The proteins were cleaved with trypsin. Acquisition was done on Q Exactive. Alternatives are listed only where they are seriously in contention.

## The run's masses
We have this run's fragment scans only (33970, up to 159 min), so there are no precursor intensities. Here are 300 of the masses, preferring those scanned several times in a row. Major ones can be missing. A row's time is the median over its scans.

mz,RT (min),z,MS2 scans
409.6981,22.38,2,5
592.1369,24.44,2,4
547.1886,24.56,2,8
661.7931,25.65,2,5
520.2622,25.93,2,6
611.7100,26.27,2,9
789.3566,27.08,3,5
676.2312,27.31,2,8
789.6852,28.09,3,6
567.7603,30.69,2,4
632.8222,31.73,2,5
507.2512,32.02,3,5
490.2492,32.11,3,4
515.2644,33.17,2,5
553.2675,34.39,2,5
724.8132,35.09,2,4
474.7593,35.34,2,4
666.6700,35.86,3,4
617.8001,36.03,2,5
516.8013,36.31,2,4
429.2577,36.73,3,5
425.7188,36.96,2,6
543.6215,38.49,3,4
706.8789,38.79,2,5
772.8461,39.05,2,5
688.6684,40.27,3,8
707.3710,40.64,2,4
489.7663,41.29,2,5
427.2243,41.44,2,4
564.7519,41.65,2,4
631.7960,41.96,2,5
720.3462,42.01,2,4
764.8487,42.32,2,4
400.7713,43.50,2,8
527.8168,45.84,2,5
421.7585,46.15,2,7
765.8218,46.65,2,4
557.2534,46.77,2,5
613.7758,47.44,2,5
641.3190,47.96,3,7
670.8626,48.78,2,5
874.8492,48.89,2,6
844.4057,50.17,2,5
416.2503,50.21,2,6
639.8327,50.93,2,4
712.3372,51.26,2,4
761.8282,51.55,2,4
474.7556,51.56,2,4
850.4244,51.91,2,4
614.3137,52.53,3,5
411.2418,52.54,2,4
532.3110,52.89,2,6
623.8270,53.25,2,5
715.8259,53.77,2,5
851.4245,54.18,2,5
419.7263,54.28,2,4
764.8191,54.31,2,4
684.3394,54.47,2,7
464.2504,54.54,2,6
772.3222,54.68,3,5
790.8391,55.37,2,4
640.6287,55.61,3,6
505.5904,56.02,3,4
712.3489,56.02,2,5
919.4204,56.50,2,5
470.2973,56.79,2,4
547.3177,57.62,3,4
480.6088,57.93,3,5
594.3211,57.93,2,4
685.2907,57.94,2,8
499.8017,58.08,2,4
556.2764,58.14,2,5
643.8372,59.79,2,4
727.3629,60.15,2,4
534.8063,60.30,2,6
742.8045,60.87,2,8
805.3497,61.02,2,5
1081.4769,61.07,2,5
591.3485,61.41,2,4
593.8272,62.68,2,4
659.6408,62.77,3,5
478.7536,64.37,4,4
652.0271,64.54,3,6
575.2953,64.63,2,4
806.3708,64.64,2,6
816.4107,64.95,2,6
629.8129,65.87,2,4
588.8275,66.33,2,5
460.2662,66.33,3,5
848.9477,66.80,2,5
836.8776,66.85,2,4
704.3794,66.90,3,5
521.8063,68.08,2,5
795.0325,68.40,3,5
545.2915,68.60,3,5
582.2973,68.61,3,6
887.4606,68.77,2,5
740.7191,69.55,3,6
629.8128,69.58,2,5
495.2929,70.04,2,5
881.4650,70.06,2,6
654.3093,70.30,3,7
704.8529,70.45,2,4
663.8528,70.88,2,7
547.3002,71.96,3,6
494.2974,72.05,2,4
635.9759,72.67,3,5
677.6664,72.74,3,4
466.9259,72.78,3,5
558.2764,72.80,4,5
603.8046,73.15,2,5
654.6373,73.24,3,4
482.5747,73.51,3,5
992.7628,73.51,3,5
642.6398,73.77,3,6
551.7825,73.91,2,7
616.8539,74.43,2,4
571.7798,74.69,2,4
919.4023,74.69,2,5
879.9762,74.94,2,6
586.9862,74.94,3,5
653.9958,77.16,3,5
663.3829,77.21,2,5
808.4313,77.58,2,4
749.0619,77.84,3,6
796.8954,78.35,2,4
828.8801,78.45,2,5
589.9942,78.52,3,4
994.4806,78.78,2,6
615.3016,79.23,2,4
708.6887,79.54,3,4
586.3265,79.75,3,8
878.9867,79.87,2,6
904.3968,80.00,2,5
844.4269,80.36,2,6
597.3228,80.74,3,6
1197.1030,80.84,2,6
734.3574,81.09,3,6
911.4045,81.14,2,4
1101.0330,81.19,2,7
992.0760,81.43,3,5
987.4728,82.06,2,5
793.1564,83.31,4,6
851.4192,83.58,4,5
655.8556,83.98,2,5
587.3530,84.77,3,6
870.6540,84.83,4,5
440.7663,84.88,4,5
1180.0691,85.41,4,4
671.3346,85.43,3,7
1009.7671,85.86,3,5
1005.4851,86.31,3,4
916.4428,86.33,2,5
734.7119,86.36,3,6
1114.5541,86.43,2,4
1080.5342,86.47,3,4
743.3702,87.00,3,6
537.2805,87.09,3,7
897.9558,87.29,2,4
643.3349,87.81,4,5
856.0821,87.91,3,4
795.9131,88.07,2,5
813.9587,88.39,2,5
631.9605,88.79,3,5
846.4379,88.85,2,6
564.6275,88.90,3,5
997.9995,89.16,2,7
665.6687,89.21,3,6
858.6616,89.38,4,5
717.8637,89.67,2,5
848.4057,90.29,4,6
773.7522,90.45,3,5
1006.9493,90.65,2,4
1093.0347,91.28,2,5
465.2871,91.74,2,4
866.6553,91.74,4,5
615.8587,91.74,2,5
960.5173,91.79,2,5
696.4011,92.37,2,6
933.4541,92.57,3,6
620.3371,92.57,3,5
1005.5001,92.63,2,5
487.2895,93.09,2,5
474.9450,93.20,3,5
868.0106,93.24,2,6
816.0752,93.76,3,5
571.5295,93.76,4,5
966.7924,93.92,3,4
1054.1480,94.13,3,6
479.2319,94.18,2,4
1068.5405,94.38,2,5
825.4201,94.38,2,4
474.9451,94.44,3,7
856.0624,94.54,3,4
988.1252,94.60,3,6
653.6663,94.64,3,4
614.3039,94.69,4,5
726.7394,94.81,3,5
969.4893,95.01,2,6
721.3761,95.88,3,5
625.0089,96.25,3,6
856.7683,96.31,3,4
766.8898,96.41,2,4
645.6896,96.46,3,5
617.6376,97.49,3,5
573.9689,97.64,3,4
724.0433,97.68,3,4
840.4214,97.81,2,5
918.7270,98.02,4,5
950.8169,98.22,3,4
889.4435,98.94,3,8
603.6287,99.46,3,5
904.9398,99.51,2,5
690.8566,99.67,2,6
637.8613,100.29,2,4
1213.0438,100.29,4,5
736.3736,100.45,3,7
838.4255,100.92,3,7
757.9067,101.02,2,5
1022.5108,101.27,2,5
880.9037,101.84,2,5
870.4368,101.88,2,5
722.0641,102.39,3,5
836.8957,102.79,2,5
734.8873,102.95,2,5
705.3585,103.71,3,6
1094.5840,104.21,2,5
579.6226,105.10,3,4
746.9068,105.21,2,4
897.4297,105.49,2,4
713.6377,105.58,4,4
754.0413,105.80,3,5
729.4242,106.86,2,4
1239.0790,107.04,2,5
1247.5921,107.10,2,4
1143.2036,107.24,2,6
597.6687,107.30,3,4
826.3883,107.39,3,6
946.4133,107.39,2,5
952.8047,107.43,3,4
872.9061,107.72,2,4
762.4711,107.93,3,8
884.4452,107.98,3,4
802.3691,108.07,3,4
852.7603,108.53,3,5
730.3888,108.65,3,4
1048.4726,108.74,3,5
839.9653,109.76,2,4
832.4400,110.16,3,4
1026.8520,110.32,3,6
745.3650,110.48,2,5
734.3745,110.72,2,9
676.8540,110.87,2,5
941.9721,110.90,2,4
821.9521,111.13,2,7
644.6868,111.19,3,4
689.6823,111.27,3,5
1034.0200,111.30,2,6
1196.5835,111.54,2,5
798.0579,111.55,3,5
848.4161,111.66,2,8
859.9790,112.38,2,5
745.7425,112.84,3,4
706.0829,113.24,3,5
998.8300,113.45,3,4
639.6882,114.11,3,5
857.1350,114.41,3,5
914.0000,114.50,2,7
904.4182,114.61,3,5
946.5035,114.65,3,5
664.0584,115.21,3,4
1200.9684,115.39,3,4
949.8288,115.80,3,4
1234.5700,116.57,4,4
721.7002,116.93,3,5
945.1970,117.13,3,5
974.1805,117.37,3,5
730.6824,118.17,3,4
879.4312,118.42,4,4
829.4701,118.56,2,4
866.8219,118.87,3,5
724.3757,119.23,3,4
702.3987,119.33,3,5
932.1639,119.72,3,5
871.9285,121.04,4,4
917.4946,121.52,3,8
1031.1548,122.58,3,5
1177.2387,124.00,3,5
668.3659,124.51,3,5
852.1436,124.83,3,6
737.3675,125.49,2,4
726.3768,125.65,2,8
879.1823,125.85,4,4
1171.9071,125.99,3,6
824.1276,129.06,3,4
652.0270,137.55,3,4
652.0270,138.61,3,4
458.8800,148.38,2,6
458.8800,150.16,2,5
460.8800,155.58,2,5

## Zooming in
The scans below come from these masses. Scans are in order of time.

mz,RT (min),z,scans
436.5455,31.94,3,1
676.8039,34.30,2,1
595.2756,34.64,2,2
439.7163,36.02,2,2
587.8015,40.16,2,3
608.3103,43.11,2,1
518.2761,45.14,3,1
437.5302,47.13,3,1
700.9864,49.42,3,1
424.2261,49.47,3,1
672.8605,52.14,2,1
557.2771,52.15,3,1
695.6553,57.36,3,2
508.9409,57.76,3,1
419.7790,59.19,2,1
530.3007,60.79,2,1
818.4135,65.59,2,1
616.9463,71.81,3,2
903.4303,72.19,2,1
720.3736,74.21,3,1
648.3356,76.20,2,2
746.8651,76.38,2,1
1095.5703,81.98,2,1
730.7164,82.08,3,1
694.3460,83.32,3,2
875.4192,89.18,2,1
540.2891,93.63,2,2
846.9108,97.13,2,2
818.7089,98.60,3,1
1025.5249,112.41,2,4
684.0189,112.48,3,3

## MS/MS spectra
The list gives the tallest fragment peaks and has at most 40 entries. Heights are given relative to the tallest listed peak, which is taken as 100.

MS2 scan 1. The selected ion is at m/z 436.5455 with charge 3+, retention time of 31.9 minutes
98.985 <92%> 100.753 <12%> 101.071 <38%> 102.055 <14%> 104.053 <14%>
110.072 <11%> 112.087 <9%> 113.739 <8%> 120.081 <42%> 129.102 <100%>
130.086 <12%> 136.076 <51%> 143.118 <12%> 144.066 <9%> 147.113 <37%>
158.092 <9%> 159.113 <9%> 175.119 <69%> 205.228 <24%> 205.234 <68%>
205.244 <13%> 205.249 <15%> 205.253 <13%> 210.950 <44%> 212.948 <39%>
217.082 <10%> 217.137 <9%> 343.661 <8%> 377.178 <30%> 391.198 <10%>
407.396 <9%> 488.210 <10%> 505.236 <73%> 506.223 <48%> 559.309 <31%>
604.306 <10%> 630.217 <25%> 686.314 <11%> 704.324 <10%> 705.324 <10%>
Annotated peaks:
m/z 175.119: y1 +R
m/z 377.178: y3 +SD
m/z 505.236: y4 +Q
m/z 604.306: y5 +V
m/z 391.198: b3 +KFD
m/z 506.223: b4 +D
m/z 704.324: b6 +PT
m/z 158.092: y1-NH3
m/z 488.210: b4-H2O
m/z 686.314: b6-H2O
m/z 343.661: b6-H2O++
m/z 101.071: immonium Q
m/z 112.087: immonium R-NH3
m/z 120.081: immonium F
Top candidate: KFDDPTVQSDR, very strong

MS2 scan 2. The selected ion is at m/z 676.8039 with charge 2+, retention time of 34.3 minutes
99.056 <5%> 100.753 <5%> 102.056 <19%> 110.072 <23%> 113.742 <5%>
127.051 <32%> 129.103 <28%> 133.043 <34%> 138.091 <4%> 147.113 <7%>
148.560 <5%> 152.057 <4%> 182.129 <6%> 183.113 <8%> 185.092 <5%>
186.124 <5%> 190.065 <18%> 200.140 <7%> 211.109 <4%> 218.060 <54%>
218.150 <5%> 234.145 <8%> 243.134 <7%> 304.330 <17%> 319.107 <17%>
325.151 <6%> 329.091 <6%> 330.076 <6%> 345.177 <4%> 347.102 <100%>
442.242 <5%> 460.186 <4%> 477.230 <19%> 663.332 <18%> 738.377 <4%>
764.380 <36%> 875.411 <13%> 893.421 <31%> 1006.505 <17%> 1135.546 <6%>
Annotated peaks:
m/z 147.113: y1 +K
m/z 234.145: y2 +S
m/z 477.230: y4 +NE
m/z 663.332: y6 +SV
m/z 764.380: y7 +T
m/z 893.421: y8 +E
m/z 1006.505: y9 +L
m/z 1135.546: y10 +E
m/z 218.060: b2 +C[+57.0215]G
m/z 347.102: b3 +E
m/z 460.186: b4 +L
m/z 129.103: y1-H2O
m/z 345.177: y3-H2O
m/z 875.411: y8-H2O
m/z 329.091: b3-H2O
m/z 133.043: a1
m/z 190.065: a2
m/z 319.107: a3
m/z 243.134: internal EL
m/z 102.056: immonium E
Top candidate: C[+57.0215]GELETSVNESK, very strong

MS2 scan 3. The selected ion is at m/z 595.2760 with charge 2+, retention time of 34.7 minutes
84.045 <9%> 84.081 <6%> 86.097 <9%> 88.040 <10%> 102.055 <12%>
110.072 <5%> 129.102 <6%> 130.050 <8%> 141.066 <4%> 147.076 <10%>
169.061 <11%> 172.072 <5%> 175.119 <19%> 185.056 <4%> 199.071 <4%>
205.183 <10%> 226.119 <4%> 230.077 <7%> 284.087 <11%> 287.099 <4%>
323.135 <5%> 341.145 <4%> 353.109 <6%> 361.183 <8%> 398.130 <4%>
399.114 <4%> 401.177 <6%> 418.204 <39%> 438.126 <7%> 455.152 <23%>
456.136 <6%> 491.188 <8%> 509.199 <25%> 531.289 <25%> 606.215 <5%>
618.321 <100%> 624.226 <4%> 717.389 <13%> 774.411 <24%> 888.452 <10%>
Annotated peaks:
m/z 175.119: y1 +R
m/z 361.183: y3 +GE
m/z 418.204: y4 +G
m/z 531.289: y5 +L
m/z 618.321: y6 +S
m/z 717.389: y7 +V
m/z 774.411: y8 +G
m/z 888.452: y9 +N
m/z 401.177: y4-NH3
m/z 169.061: b2-H2O
m/z 284.087: b3-H2O
m/z 398.130: b4-H2O
m/z 399.114: b4-NH3
m/z 455.152: b5-H2O
m/z 456.136: b5-NH3
m/z 102.055: a1
m/z 172.072: internal NG
m/z 230.077: internal DN
m/z 287.099: internal GDN
m/z 84.045: immonium E-H2O
m/z 86.097: immonium L/I
m/z 88.040: immonium D
Top candidate: EGDNGVSLGGER, very strong

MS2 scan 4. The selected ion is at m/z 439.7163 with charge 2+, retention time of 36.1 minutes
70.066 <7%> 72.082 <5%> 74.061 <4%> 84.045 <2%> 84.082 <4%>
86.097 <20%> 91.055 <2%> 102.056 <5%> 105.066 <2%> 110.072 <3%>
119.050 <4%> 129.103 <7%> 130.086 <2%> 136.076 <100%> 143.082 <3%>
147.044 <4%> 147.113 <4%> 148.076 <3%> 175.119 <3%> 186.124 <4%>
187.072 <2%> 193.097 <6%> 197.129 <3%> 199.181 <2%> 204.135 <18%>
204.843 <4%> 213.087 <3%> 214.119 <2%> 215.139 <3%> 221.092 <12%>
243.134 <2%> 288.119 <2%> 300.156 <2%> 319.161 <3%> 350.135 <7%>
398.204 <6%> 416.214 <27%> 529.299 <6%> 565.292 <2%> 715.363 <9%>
Annotated peaks:
m/z 147.113: y1 +K
m/z 204.135: y2 +G
m/z 319.161: y3 +D
m/z 416.214: y4 +P
m/z 529.299: y5 +L
m/z 715.363: y7 +GE
m/z 221.092: b2 +YG
m/z 350.135: b3 +E
m/z 129.103: y1-H2O
m/z 130.086: y1-NH3
m/z 186.124: y2-H2O
m/z 398.204: y4-H2O
m/z 193.097: a2
m/z 187.072: internal GE
m/z 213.087: internal PD
m/z 215.139: internal EL-CO
m/z 243.134: internal EL
m/z 300.156: internal GEL
m/z 70.066: immonium P
m/z 84.045: immonium E-H2O
m/z 84.082: immonium K-NH3
m/z 86.097: immonium L/I
m/z 102.056: immonium E
m/z 136.076: immonium Y
Top candidate: YGELPDGK, very strong

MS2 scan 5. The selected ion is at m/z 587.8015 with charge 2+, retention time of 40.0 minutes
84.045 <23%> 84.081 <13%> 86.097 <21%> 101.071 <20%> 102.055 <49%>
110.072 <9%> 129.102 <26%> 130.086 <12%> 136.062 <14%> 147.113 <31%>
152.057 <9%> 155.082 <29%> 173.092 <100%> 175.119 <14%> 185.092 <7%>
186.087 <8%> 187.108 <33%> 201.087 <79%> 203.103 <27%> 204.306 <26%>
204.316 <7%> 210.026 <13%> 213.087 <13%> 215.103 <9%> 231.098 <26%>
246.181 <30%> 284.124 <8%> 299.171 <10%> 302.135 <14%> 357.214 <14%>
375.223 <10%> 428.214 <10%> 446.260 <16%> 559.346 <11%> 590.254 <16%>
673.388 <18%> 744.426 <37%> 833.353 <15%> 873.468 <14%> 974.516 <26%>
Annotated peaks:
m/z 147.113: y1 +K
m/z 246.181: y2 +V
m/z 375.223: y3 +E
m/z 446.260: y4 +A
m/z 559.346: y5 +L
m/z 673.388: y6 +N
m/z 744.426: y7 +A
m/z 873.468: y8 +E
m/z 974.516: y9 +T
m/z 201.087: b2 +AE
m/z 302.135: b3 +T
m/z 129.102: y1-H2O
m/z 130.086: y1-NH3
m/z 357.214: y3-H2O
m/z 284.124: b3-H2O
m/z 173.092: a2
m/z 186.087: internal AN
m/z 203.103: internal ET-CO
m/z 213.087: internal ET-H2O
m/z 231.098: internal ET
m/z 299.171: internal ANL
m/z 428.214: internal EANL
m/z 84.045: immonium E-H2O
m/z 84.081: immonium K-NH3
m/z 86.097: immonium L/I
m/z 102.055: immonium E
Top candidate: AETEANLAEVK, very strong

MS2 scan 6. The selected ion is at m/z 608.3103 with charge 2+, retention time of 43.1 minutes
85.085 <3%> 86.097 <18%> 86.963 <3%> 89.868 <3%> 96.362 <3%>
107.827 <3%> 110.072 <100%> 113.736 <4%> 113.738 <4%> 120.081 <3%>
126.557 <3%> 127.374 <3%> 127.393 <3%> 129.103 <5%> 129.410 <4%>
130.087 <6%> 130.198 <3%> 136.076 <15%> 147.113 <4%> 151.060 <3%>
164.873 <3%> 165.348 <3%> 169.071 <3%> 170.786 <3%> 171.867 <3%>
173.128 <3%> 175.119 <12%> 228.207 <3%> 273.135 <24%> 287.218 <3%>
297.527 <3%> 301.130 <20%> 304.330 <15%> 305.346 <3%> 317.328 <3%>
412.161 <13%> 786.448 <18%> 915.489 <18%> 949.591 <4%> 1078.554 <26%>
Annotated peaks:
m/z 175.119: y1 +R
m/z 786.448: y7
m/z 915.489: y8 +E
m/z 1078.554: y9 +Y
m/z 301.130: b2 +HY
m/z 412.161: b3-H2O
m/z 273.135: a2
m/z 86.097: immonium L/I
m/z 110.072: immonium H
m/z 136.076: immonium Y
Top candidate: HYEGAEQILR, moderate

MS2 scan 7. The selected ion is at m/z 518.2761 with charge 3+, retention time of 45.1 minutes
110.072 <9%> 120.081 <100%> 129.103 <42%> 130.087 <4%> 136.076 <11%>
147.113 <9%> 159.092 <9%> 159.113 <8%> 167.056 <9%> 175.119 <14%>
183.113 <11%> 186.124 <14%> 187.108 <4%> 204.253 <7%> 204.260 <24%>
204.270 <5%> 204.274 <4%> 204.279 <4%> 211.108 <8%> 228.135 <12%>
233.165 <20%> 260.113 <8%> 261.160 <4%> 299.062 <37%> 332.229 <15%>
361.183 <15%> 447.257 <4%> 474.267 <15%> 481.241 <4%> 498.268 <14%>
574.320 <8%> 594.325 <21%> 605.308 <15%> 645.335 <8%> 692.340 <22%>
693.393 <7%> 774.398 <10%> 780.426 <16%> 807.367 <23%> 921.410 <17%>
Annotated peaks:
m/z 147.113: y1 +K
m/z 332.229: y3 +GK
m/z 447.257: y4 +D
m/z 594.325: y5 +F
m/z 693.393: y6 +V
m/z 780.426: y7 +S
m/z 498.268: b5
m/z 645.335: b6 +F
m/z 129.103: y1-H2O
m/z 130.087: y1-NH3
m/z 481.241: b5-NH3
m/z 120.081: immonium F
Top candidate: KPTGNFQSVFDGKK, very strong

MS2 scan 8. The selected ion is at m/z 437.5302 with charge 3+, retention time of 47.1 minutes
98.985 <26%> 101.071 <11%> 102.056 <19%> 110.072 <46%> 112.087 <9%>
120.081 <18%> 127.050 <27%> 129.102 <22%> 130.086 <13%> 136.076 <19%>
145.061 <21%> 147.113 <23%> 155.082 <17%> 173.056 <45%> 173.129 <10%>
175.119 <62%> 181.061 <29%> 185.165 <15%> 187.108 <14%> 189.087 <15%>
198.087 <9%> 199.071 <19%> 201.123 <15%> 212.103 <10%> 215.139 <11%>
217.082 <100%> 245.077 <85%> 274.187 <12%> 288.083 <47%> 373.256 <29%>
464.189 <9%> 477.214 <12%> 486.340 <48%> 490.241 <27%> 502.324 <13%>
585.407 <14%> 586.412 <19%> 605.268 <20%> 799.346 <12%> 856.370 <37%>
Annotated peaks:
m/z 175.119: y1 +R
m/z 490.241: y3 +WE
m/z 605.268: y4 +D
m/z 799.346: y6 +GH
m/z 856.370: y7 +G
m/z 477.214: y8++ +P
m/z 245.077: b2 +DE
m/z 217.082: a2
m/z 212.103: internal PGG
m/z 464.189: internal PGGHD
m/z 102.056: immonium E
m/z 110.072: immonium H
m/z 112.087: immonium R-NH3
Top candidate: DELPGGHDWER, very strong

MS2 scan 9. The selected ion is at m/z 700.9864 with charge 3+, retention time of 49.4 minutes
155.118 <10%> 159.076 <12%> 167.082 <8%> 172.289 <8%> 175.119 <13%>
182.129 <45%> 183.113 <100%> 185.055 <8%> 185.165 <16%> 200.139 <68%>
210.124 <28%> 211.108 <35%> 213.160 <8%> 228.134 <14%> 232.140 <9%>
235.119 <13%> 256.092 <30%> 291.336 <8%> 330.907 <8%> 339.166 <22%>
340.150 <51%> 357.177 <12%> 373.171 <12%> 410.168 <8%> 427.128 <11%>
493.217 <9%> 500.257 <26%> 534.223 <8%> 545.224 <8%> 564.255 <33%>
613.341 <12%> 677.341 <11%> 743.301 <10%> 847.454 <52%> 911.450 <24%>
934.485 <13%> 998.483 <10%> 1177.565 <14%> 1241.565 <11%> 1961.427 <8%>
Annotated peaks:
m/z 175.119: y1 +R
m/z 232.140: y2 +G
m/z 493.217: y4 +NM[+15.9949]
m/z 564.255: y5 +A
m/z 677.341: y6 +I
m/z 911.450: y8 +PH
m/z 998.483: y9 +S
m/z 1241.565: y12 +GDA
m/z 228.134: b2 +QV
m/z 357.177: b3 +E
m/z 500.257: y5-CH4SO
m/z 613.341: y6-CH4SO
m/z 847.454: y8-CH4SO
m/z 934.485: y9-CH4SO
m/z 1177.565: y12-CH4SO
m/z 210.124: b2-H2O
m/z 211.108: b2-NH3
m/z 339.166: b3-H2O
m/z 340.150: b3-NH3
m/z 743.301: b7-H2O
m/z 200.139: a2
m/z 159.076: internal SA
m/z 235.119: internal PH
m/z 373.171: internal DSAV
Top candidate: QVEMDSAVGDASPHIANM[+15.9949]GR, very strong

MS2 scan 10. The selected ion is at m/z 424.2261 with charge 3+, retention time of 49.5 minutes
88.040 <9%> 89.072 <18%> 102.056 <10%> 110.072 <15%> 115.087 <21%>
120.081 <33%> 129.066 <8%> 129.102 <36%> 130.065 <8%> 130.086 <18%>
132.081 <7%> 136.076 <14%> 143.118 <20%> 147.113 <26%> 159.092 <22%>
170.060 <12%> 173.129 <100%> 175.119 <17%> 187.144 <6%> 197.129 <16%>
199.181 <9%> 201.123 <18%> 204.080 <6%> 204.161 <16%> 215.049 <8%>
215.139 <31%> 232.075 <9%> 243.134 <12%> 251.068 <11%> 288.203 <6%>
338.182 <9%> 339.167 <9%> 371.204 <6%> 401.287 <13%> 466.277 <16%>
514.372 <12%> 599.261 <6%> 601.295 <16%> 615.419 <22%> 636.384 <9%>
Annotated peaks:
m/z 147.113: y1 +K
m/z 371.204: y3 +SH
m/z 601.295: y5 +TE
m/z 201.123: b2 +SL
m/z 129.102: y1-H2O
m/z 130.086: y1-NH3
m/z 173.129: a2
m/z 102.056: immonium E
m/z 110.072: immonium H
Top candidate: SLEINITESHK, strong

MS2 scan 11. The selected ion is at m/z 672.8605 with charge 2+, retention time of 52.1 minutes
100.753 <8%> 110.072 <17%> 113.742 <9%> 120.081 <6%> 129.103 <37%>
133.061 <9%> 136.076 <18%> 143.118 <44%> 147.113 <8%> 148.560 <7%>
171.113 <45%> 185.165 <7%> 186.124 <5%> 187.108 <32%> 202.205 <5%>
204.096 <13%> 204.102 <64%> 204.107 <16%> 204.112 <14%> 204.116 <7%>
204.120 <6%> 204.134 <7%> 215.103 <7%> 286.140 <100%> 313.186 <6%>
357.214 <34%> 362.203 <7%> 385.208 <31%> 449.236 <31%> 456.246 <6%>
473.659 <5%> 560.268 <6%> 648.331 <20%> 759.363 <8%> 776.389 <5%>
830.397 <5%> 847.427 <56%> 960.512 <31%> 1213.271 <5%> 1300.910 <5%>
Annotated peaks:
m/z 147.113: y1 +K
m/z 204.134: y2 +G
m/z 362.203: y4 +GT
m/z 449.236: y5 +S
m/z 648.331: y7 +AQ
m/z 776.389: y8 +Q
m/z 847.427: y9 +A
m/z 960.512: y10 +I
m/z 171.113: b2 +GL
m/z 286.140: b3 +D
m/z 385.208: b4 +V
m/z 129.103: y1-H2O
m/z 186.124: y2-H2O
m/z 187.108: y2-NH3
m/z 560.268: y6-NH3
m/z 759.363: y8-NH3
m/z 830.397: y9-NH3
m/z 143.118: a2
m/z 357.214: a4
m/z 215.103: internal DV
m/z 313.186: internal IAQ
Top candidate: GLDVIAQAQSGTGK, very strong

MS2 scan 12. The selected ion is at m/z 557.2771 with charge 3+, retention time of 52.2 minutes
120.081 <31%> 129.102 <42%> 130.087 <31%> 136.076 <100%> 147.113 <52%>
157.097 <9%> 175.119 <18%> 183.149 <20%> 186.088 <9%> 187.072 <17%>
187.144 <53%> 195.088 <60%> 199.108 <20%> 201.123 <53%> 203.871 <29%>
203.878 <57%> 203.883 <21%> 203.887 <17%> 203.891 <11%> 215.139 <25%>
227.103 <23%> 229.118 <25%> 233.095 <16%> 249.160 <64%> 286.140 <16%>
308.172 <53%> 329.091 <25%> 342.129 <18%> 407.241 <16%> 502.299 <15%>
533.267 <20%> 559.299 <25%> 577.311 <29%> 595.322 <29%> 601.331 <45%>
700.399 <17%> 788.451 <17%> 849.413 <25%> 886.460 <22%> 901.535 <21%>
Annotated peaks:
m/z 147.113: y1 +K
m/z 502.299: y4 +NQL
m/z 849.413: y7 +DTM
m/z 195.088: b2 +GH
m/z 308.172: b3 +I
m/z 407.241: b4 +V
m/z 595.322: b6 +TS
m/z 129.102: y1-H2O
m/z 130.087: y1-NH3
m/z 577.311: b6-H2O
m/z 286.140: internal TSP
m/z 342.129: internal PED
Top candidate: GHIVTSPEDTMNQLK, very strong

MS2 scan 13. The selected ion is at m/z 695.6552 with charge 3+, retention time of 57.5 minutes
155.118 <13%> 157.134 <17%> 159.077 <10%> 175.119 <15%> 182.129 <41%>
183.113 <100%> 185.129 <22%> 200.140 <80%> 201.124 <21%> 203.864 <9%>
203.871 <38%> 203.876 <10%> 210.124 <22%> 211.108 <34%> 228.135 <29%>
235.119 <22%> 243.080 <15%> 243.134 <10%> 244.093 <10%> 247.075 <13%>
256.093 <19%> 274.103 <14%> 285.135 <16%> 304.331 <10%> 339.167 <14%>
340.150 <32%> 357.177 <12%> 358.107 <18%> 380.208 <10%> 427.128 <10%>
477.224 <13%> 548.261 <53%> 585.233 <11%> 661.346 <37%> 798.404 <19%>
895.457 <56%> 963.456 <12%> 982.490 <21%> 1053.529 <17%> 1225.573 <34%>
Relative to scan 9, this peptide measures about 15.99 Da lighter. Shared peaks include that scan's b2, b3 and y1. Moved by the same mass: scan 9's y4 to 477.224, y5 to 548.261, y6 to 661.346, y8 to 895.457, y9 to 982.490.
Annotated peaks:
m/z 175.119: y1 +R
m/z 477.224: y4 +NMG
m/z 548.261: y5 +A
m/z 661.346: y6 +I
m/z 798.404: y7 +H
m/z 895.457: y8 +P
m/z 982.490: y9 +S
m/z 1053.529: y10 +A
m/z 1225.573: y12 +GD
m/z 228.135: b2 +QV
m/z 357.177: b3 +E
m/z 210.124: b2-H2O
m/z 211.108: b2-NH3
m/z 339.167: b3-H2O
m/z 340.150: b3-NH3
m/z 585.233: b5-H2O
m/z 200.140: a2
m/z 157.134: internal IA-CO
m/z 159.077: internal SA
m/z 185.129: internal IA
m/z 235.119: internal PH
m/z 244.093: internal GDA
m/z 247.075: internal MD
m/z 256.093: internal DSA-H2O
m/z 274.103: internal DSA
Top candidate: QVEMDSAVGDASPHIANMGR, very strong

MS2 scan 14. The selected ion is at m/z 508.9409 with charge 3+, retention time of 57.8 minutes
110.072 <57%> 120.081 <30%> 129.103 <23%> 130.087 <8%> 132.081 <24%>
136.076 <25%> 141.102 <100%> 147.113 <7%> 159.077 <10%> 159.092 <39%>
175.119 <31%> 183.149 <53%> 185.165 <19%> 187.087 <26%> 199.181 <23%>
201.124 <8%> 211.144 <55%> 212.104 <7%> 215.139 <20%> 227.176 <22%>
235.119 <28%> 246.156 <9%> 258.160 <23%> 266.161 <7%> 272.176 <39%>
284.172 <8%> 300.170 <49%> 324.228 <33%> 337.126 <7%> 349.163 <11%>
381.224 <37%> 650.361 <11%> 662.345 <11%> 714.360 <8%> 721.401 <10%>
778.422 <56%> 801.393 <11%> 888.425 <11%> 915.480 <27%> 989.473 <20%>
Annotated peaks:
m/z 175.119: y1 +R
m/z 650.361: y5
m/z 721.401: y6 +A
m/z 778.422: y7 +G
m/z 915.480: y8 +H
m/z 300.170: b2 +IW
m/z 381.224: b3-H2O
m/z 272.176: a2
m/z 349.163: internal PNH
m/z 110.072: immonium H
m/z 136.076: immonium Y
m/z 159.092: immonium W
Top candidate: IWVPNHGAVNVYR, very strong

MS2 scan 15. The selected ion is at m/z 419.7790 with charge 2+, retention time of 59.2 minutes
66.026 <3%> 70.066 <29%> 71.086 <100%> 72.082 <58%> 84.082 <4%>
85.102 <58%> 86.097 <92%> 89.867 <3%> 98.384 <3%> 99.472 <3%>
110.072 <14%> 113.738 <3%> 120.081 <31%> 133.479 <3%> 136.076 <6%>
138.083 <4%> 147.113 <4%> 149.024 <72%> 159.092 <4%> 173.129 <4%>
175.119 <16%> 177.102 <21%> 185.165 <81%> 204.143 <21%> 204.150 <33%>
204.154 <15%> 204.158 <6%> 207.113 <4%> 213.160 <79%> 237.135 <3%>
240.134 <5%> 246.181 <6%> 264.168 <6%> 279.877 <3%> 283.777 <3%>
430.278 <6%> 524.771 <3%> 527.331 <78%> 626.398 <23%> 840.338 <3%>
Annotated peaks:
m/z 175.119: y1 +R
m/z 430.278: y4 +AAL
m/z 527.331: y5 +P
m/z 264.168: y5++
m/z 626.398: y6 +V
m/z 213.160: b2 +LV
m/z 185.165: a2
m/z 240.134: internal PAA
m/z 70.066: immonium P
m/z 72.082: immonium V
m/z 86.097: immonium L/I
Top candidate: LVVPAALR, weak

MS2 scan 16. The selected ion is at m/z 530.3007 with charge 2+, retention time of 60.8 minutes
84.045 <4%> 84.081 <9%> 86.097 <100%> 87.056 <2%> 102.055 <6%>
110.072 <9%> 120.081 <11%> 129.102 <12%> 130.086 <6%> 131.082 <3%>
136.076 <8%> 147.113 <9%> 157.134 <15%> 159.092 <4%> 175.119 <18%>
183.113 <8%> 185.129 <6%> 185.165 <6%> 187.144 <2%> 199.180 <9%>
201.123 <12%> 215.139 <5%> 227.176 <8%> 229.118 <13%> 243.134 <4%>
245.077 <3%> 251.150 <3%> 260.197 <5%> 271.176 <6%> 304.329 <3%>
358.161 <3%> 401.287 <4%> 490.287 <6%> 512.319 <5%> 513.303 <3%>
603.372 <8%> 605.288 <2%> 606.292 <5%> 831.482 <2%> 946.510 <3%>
Annotated peaks:
m/z 147.113: y1 +K
m/z 260.197: y2 +L
m/z 490.287: y4 +TE
m/z 603.372: y5 +I
m/z 831.482: y7 +EV
m/z 946.510: y8 +D
m/z 229.118: b2 +LD
m/z 358.161: b3 +E
m/z 129.102: y1-H2O
m/z 130.086: y1-NH3
m/z 201.123: a2
m/z 187.144: internal IT-CO
m/z 215.139: internal IT
m/z 243.134: internal EL
m/z 245.077: internal DE
m/z 84.045: immonium E-H2O
m/z 84.081: immonium K-NH3
m/z 86.097: immonium L/I
m/z 102.055: immonium E
Top candidate: LDEVITELK, very strong

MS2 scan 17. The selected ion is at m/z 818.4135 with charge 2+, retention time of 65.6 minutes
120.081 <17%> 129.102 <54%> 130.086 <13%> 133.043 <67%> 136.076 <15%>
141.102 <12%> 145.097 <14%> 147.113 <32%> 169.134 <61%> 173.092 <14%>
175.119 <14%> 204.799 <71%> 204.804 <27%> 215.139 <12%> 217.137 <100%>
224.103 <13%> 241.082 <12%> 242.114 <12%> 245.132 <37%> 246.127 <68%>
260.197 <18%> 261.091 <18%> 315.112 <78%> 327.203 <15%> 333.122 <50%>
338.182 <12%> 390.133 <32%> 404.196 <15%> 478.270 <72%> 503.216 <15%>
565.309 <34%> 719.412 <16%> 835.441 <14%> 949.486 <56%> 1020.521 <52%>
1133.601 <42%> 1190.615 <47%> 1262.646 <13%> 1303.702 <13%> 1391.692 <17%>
Annotated peaks:
m/z 175.119: y1 +R
m/z 338.182: y2 +Y
m/z 565.309: y4 +NI
m/z 835.441: y7 +NGV
m/z 949.486: y8 +N
m/z 1020.521: y9 +A
m/z 1133.601: y10 +L
m/z 1262.646: y11 +E
m/z 1391.692: y12 +E
m/z 245.132: b2 +IM
m/z 503.216: b4 +EE
m/z 217.137: a2
m/z 327.203: internal VNI
m/z 390.133: internal MEE
m/z 136.076: immonium Y
Top candidate: IMEELANNGVNIYR, very strong

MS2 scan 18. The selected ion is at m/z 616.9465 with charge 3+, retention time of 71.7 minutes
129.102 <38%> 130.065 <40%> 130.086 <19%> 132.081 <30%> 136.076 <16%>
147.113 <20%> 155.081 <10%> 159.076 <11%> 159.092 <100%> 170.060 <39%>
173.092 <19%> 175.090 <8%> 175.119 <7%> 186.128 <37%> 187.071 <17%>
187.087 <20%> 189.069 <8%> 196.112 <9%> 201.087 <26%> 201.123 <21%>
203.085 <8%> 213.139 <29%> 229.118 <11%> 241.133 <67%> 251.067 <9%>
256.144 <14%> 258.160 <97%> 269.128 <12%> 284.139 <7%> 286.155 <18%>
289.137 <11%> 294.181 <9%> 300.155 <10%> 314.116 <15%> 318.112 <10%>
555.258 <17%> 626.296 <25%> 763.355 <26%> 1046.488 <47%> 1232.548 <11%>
Annotated peaks:
m/z 147.113: y1 +K
m/z 294.181: y2 +F
m/z 555.258: y4 +TC[+57.0215]
m/z 626.296: y5 +A
m/z 763.355: y6 +H
m/z 1046.488: y8 +PW
m/z 1232.548: y10 +GE
m/z 286.155: b2 +WV
m/z 129.102: y1-H2O
m/z 130.086: y1-NH3
m/z 269.128: y4-H2O++
m/z 258.160: a2
m/z 155.081: internal AT-H2O
m/z 159.076: internal GE-CO
m/z 173.092: internal AT
m/z 175.090: internal AM-CO
m/z 187.071: internal GE
m/z 189.069: internal MG
m/z 201.087: internal EA
m/z 201.123: internal VE-CO
m/z 203.085: internal AM
m/z 229.118: internal VE
m/z 256.144: internal PW-CO
m/z 284.139: internal PW
m/z 300.155: internal VEA
m/z 318.112: internal MGE
m/z 159.092: immonium W
Top candidate: WVEAMGEPWHATC[+57.0215]FK, very strong

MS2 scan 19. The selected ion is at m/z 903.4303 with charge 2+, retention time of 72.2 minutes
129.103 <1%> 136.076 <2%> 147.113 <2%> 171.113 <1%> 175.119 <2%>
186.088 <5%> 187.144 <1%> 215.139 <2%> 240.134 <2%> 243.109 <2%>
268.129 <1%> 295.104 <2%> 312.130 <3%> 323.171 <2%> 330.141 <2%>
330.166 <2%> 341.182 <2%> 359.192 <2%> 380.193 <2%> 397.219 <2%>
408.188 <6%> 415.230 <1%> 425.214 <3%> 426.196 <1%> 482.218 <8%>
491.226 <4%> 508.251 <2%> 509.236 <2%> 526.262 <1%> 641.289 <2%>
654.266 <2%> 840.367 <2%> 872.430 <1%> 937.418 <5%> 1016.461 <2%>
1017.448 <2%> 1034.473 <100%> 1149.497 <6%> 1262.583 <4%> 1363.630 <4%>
Annotated peaks:
m/z 175.119: y1 +R
m/z 482.218: y3 +FC[+57.0215]
m/z 654.266: y5 +GD
m/z 840.367: y7 +SV
m/z 937.418: y8 +P
m/z 1034.473: y9 +P
m/z 1149.497: y10 +D
m/z 1262.583: y11 +I
m/z 1363.630: y12 +T
m/z 186.088: b2 +GQ
m/z 243.109: b3 +G
m/z 330.141: b4 +S
m/z 1016.461: y9-H2O
m/z 1017.448: y9-NH3
m/z 312.130: b4-H2O
m/z 425.214: b5-H2O
m/z 426.196: b5-NH3
m/z 526.262: b6-H2O
m/z 187.144: internal IT-CO
m/z 215.139: internal IT
m/z 330.166: internal TID
m/z 341.182: internal PSVG
m/z 359.192: internal GSIT
Top candidate: GQGSITIDPPSVGDFC[+57.0215]R, very strong

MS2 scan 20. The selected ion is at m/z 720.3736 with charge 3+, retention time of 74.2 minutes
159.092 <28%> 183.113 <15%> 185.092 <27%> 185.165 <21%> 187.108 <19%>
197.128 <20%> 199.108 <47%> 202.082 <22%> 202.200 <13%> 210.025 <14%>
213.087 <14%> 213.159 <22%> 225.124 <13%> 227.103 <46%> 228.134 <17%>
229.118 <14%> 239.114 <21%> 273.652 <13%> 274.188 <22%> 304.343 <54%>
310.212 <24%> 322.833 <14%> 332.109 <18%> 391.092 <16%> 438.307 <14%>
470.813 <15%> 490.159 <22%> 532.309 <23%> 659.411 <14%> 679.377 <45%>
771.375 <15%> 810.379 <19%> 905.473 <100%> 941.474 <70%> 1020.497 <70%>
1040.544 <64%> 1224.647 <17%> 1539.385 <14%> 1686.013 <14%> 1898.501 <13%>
Annotated peaks:
m/z 532.309: y6
m/z 679.377: y7 +F
m/z 905.473: y9 +PE
m/z 1020.497: y10 +D
m/z 438.307: b4
m/z 941.474: b8
m/z 1040.544: b9 +V
m/z 228.134: internal GAV
m/z 310.212: internal LPV
m/z 391.092: internal C[+57.0215]DD
m/z 490.159: internal C[+57.0215]DDV
Top candidate: KLPVIC[+57.0215]DDVVDPEFGTGAVK, strong

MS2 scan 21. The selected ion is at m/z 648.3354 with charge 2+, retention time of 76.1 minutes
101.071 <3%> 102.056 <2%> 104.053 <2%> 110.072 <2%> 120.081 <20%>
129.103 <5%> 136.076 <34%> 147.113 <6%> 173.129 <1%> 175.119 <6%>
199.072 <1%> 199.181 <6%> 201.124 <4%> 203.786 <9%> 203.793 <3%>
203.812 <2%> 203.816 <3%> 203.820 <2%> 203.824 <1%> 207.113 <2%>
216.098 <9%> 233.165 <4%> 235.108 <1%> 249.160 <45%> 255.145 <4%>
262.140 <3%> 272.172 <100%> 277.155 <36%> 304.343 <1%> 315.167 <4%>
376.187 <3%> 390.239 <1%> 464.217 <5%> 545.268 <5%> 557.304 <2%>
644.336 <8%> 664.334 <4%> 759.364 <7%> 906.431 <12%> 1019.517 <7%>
Annotated peaks:
m/z 175.119: y1 +R
m/z 272.172: y2 +P
m/z 545.268: y5 +GTD
m/z 644.336: y6 +V
m/z 759.364: y7 +D
m/z 906.431: y8 +F
m/z 1019.517: y9 +I
m/z 277.155: b2 +IY
m/z 390.239: b3 +I
m/z 255.145: y2-NH3
m/z 249.160: a2
m/z 376.187: internal IFD
m/z 120.081: immonium F
m/z 136.076: immonium Y
Top candidate: IYIFDVGTDPR, very strong

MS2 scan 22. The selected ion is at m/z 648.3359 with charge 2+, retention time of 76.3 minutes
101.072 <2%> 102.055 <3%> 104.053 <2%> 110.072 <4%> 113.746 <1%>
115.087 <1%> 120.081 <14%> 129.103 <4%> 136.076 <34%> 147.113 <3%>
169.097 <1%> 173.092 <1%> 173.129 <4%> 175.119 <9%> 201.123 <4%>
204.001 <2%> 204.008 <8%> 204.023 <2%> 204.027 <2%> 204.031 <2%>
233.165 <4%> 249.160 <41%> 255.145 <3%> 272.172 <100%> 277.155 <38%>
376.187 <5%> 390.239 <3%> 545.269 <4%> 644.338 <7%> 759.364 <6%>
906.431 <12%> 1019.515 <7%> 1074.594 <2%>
Same precursor as scan 21 and at about the same time. The peaks in common include scan 21's b3, y1, y2, y5, y6, y7, y8 and y9.
Annotated peaks:
m/z 175.119: y1 +R
m/z 272.172: y2 +P
m/z 545.269: y5 +GTD
m/z 644.338: y6 +V
m/z 759.364: y7 +D
m/z 906.431: y8 +F
m/z 1019.515: y9 +I
m/z 277.155: b2 +IY
m/z 390.239: b3 +I
m/z 255.145: y2-NH3
m/z 249.160: a2
m/z 376.187: internal IFD
m/z 120.081: immonium F
m/z 136.076: immonium Y
Top candidate: IYIFDVGTDPR, very strong

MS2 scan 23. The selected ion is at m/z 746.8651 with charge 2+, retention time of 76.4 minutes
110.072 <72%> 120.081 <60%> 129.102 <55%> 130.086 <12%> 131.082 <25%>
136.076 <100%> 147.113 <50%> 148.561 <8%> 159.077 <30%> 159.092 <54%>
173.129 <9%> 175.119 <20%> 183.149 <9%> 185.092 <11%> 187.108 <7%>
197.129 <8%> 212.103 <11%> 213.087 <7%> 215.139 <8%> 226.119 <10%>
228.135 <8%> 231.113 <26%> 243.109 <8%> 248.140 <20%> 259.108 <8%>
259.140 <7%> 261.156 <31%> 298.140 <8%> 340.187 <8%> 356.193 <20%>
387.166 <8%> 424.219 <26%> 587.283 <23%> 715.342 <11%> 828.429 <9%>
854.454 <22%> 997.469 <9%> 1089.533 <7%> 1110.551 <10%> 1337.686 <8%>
Annotated peaks:
m/z 147.113: y1 +K
m/z 261.156: y2 +N
m/z 424.219: y3 +Y
m/z 587.283: y4 +Y
m/z 715.342: y5 +Q
m/z 828.429: y6 +L
m/z 1089.533: y8 +NF
m/z 129.102: y1-H2O
m/z 130.086: y1-NH3
m/z 259.108: b2-NH3
m/z 387.166: b3-NH3
m/z 248.140: a2
m/z 243.109: internal QN
m/z 120.081: immonium F
m/z 136.076: immonium Y
Top candidate: QFQNFLQYYNK, very strong

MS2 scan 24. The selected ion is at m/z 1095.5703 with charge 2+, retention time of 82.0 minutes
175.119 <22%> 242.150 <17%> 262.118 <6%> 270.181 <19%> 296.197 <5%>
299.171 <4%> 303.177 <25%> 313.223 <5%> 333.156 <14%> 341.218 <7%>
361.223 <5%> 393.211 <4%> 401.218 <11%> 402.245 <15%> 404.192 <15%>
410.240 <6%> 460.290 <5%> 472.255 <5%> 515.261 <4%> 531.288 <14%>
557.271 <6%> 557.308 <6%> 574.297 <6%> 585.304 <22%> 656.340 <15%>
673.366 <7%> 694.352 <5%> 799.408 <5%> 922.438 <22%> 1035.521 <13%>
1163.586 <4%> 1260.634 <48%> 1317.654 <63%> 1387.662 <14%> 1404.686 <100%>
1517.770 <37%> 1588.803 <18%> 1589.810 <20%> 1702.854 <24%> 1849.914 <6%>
Annotated peaks:
m/z 175.119: y1 +R
m/z 303.177: y2 +Q
m/z 402.245: y3 +V
m/z 531.288: y4 +E
m/z 694.352: y5 +Y
m/z 922.438: y7 +NN
m/z 1035.521: y8 +L
m/z 1163.586: y9 +Q
m/z 1260.634: y10 +P
m/z 1317.654: y11 +G
m/z 1404.686: y12 +S
m/z 1517.770: y13 +L
m/z 1588.803: y14 +A
m/z 1702.854: y15 +N
m/z 1849.914: y16 +F
m/z 270.181: b3 +VGL
m/z 341.218: b4 +A
m/z 673.366: b7 +FNA
m/z 1387.662: y12-NH3
m/z 585.304: b6-NH3
m/z 656.340: b7-NH3
m/z 313.223: a4
m/z 242.150: internal QL
m/z 262.118: internal FN
m/z 299.171: internal NAL
m/z 333.156: internal AFN
m/z 404.192: internal AFNA
m/z 1589.810: y14 13C
Top candidate: VGLAFNALSGPQLNNYEVQR, very strong

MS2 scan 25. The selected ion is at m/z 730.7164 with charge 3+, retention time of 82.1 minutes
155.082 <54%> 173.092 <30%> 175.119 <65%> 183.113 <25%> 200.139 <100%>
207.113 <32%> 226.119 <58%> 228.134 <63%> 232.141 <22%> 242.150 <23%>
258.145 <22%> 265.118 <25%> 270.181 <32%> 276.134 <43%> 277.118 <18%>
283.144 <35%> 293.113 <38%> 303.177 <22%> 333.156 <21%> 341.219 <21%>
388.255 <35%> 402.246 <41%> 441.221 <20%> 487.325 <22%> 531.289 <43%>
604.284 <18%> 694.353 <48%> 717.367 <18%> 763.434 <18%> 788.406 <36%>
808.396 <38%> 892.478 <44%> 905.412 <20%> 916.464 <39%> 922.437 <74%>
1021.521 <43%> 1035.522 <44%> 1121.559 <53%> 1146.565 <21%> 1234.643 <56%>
Same neutral mass as scan 24, at another charge and at about the same time. Recurring here: scan 24's b4, y1, y2, y3, y4, y5, y7 and y8.
Annotated peaks:
m/z 175.119: y1 +R
m/z 303.177: y2 +Q
m/z 402.246: y3 +V
m/z 531.289: y4 +E
m/z 694.353: y5 +Y
m/z 808.396: y6 +N
m/z 922.437: y7 +N
m/z 1035.522: y8 +L
m/z 270.181: b3 +VGL
m/z 341.219: b4 +A
m/z 905.412: y7-NH3
m/z 1146.565: y9-NH3
m/z 916.464: y16-H2O++
m/z 242.150: internal GLA
m/z 258.145: internal LSG
m/z 333.156: internal AFN
Top candidate: VGLAFNALSGPQLNNYEVQR, very strong

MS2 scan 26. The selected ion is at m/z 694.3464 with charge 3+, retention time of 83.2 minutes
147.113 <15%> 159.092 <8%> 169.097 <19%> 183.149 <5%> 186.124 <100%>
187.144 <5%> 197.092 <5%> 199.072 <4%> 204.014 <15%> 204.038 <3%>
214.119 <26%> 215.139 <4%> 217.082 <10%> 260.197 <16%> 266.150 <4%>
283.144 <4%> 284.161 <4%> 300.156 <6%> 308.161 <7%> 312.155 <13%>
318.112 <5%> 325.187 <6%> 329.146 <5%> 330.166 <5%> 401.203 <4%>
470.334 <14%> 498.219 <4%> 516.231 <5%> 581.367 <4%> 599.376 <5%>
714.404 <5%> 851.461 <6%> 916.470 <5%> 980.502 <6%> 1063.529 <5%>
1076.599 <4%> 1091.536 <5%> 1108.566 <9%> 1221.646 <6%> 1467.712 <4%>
Annotated peaks:
m/z 147.113: y1 +K
m/z 260.197: y2 +L
m/z 187.144: y3++ +I
m/z 470.334: y4 +P
m/z 599.376: y5 +E
m/z 714.404: y6 +D
m/z 851.461: y7 +H
m/z 980.502: y8 +E
m/z 1108.566: y9 +Q
m/z 1221.646: y10 +I
m/z 1467.712: y12 +DM
m/z 214.119: b2 +NV
m/z 329.146: b3 +D
m/z 581.367: y5-H2O
m/z 1091.536: y9-NH3
m/z 197.092: b2-NH3
m/z 186.124: a2
m/z 199.072: internal DT-H2O
m/z 215.139: internal TL
m/z 217.082: internal DT
m/z 300.156: internal LAD
m/z 312.155: internal DTL-H2O
m/z 318.112: internal ADM
m/z 330.166: internal DTL
m/z 401.203: internal DTLA
Top candidate: NVDTLADMIQEHDEPILK, very strong

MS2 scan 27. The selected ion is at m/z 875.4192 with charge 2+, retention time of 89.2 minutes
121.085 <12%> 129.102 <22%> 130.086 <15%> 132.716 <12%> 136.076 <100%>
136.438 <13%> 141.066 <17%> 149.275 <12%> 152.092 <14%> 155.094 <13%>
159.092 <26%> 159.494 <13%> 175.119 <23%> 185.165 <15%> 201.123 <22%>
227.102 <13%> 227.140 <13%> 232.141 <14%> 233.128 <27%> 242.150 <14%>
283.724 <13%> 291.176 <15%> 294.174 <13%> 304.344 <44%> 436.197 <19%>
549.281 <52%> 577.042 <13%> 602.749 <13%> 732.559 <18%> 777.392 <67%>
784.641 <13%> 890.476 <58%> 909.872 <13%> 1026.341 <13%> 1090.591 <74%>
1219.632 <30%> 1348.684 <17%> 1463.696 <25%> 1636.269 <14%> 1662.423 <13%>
Annotated peaks:
m/z 175.119: y1 +R
m/z 436.197: y3 +C[+57.0215]T
m/z 549.281: y4 +L
m/z 777.392: y6 +DI
m/z 890.476: y7 +I
m/z 1090.591: y9 +SL
m/z 1219.632: y10 +E
m/z 1348.684: y11 +E
m/z 1463.696: y12 +D
Top candidate: GAGTDEESLIDILC[+57.0215]TR, very strong

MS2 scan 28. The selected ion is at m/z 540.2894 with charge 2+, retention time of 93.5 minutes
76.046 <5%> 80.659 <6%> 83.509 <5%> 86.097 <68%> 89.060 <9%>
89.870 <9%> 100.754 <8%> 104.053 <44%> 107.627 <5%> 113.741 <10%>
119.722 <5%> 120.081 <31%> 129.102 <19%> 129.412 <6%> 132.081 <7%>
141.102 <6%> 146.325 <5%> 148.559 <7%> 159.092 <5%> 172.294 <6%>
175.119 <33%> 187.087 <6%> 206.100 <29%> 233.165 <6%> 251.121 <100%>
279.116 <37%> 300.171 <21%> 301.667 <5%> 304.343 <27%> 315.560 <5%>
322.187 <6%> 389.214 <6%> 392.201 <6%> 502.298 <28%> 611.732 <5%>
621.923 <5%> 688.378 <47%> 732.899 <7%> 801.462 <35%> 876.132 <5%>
Annotated peaks:
m/z 175.119: y1 +R
m/z 389.214: y3 +VD
m/z 502.298: y4 +L
m/z 688.378: y5 +W
m/z 801.462: y6 +L
m/z 279.116: b2 +MF
m/z 392.201: b3 +L
m/z 251.121: a2
m/z 300.171: internal LW
m/z 86.097: immonium L/I
m/z 104.053: immonium M
m/z 120.081: immonium F
m/z 159.092: immonium W
Top candidate: MFLWLVDR, very strong

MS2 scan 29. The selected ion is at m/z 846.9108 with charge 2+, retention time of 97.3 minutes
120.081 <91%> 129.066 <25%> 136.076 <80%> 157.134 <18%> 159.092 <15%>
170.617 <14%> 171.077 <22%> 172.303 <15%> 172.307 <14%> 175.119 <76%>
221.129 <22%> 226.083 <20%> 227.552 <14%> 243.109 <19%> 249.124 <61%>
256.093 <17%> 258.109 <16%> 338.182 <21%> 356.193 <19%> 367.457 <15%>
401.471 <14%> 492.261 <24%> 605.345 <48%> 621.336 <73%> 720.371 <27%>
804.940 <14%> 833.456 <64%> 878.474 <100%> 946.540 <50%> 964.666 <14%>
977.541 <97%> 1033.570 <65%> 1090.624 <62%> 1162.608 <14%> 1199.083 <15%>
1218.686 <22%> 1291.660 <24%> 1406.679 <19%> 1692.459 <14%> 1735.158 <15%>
Compared with scan 27, this peptide measures about 57.02 Da lighter. The peaks in common include scan 27's y1. Moved by the same mass: scan 27's y4 to 492.261, y6 to 720.371, y7 to 833.456, y9 to 1033.570, y10 to 1162.608.
Annotated peaks:
m/z 175.119: y1 +R
m/z 492.261: y4 +LCT
m/z 605.345: y5 +I
m/z 720.371: y6 +D
m/z 833.456: y7 +I
m/z 946.540: y8 +L
m/z 1033.570: y9 +S
m/z 1162.608: y10 +E
m/z 1291.660: y11 +E
m/z 1406.679: y12 +D
m/z 129.066: b2 +GA
Top candidate: GAGTDEESLIDILCTR, very strong

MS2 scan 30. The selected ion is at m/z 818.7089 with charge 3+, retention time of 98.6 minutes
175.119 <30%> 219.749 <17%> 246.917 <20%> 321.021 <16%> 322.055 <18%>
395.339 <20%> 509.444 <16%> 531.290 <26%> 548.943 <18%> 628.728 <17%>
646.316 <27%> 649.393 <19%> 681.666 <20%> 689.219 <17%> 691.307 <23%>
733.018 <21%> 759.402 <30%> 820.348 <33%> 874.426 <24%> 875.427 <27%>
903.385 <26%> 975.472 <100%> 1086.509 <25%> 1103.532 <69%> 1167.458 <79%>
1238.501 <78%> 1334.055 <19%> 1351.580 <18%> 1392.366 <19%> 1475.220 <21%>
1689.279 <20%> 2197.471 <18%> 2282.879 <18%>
Annotated peaks:
m/z 175.119: y1 +R
m/z 531.290: y4 +NLE
m/z 646.316: y5 +D
m/z 759.402: y6 +I
m/z 874.426: y7 +D
m/z 975.472: y8 +T
m/z 1103.532: y9 +Q
m/z 691.307: b5
m/z 820.348: b6 +E
m/z 1167.458: b9 +TMD
m/z 1238.501: b10 +A
m/z 1351.580: b11 +L
m/z 1086.509: y9-NH3
m/z 903.385: b7-H2O
Top candidate: EREFEETMDALQTDIDNLER, very strong

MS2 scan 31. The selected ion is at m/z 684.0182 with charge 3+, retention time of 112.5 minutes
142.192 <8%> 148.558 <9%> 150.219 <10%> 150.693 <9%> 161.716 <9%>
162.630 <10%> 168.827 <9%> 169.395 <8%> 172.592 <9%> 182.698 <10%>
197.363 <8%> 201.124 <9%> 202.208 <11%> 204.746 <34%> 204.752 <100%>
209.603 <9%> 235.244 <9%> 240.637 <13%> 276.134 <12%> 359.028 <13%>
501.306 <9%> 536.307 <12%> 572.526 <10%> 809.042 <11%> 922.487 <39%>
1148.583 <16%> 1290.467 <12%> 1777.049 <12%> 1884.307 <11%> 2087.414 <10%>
Annotated peaks:
m/z 536.307: y4
m/z 922.487: y8
m/z 1148.583: y10 +PE
m/z 201.124: a2
Top candidate: IDIGDFQLPEGLTDELFK, weak

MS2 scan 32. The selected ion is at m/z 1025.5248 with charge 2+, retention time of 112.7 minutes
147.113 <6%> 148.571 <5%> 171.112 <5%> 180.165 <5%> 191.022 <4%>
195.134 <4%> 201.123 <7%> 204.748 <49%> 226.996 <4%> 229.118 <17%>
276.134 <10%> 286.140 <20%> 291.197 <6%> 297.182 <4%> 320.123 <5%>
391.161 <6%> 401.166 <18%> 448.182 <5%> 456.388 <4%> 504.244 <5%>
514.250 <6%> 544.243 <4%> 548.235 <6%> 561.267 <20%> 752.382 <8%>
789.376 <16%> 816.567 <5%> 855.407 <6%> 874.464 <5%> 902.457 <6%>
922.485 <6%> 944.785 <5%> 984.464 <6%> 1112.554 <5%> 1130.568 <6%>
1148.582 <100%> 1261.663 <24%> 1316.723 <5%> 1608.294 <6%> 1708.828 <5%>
Annotated peaks:
m/z 147.113: y1 +K
m/z 752.382: y6
m/z 922.485: y8 +GL
m/z 1148.582: y10 +PE
m/z 1261.663: y11 +L
m/z 1708.828: y15
m/z 229.118: b2 +ID
m/z 514.250: b5 +IGD
m/z 789.376: b7 +FQ
m/z 902.457: b8 +L
m/z 1130.568: y10-H2O
m/z 201.123: a2
m/z 874.464: a8
m/z 171.112: internal IG
m/z 276.134: internal FQ
m/z 286.140: internal DIG
m/z 320.123: internal GDF
m/z 391.161: internal DFQ
m/z 401.166: internal DIGD
m/z 448.182: internal GDFQ
m/z 504.244: internal DFQL
Top candidate: IDIGDFQLPEGLTDELFK, strong

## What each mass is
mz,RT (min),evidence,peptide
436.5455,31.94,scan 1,KFDDPTVQSDR
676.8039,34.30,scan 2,C[+57.0215]GELETSVNESK
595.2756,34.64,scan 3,EGDNGVSLGGER
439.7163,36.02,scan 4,YGELPDGK
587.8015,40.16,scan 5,AETEANLAEVK
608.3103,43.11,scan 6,HYEGAEQILR (uncertain)
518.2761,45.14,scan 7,KPTGNFQSVFDGKK
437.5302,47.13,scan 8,DELPGGHDWER
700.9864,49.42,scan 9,QVEMDSAVGDASPHIANM[+15.9949]GR
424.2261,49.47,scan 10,SLEINITESHK
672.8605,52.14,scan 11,GLDVIAQAQSGTGK
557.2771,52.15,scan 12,GHIVTSPEDTMNQLK
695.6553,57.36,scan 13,QVEMDSAVGDASPHIANMGR
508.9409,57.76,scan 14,IWVPNHGAVNVYR
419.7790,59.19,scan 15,LVVPAALR (uncertain)
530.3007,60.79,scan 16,LDEVITELK
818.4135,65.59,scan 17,IMEELANNGVNIYR
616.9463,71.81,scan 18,WVEAMGEPWHATC[+57.0215]FK
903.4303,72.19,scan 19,GQGSITIDPPSVGDFC[+57.0215]R
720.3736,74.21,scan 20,KLPVIC[+57.0215]DDVVDPEFGTGAVK
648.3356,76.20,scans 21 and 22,IYIFDVGTDPR
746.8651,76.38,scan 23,QFQNFLQYYNK
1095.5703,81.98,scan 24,VGLAFNALSGPQLNNYEVQR
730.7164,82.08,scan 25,VGLAFNALSGPQLNNYEVQR
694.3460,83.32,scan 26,NVDTLADMIQEHDEPILK
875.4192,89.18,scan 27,GAGTDEESLIDILC[+57.0215]TR
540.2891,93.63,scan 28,MFLWLVDR
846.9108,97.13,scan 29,GAGTDEESLIDILCTR
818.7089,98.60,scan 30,EREFEETMDALQTDIDNLER
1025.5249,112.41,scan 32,IDIGDFQLPEGLTDELFK
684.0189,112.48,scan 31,IDIGDFQLPEGLTDELFK (uncertain)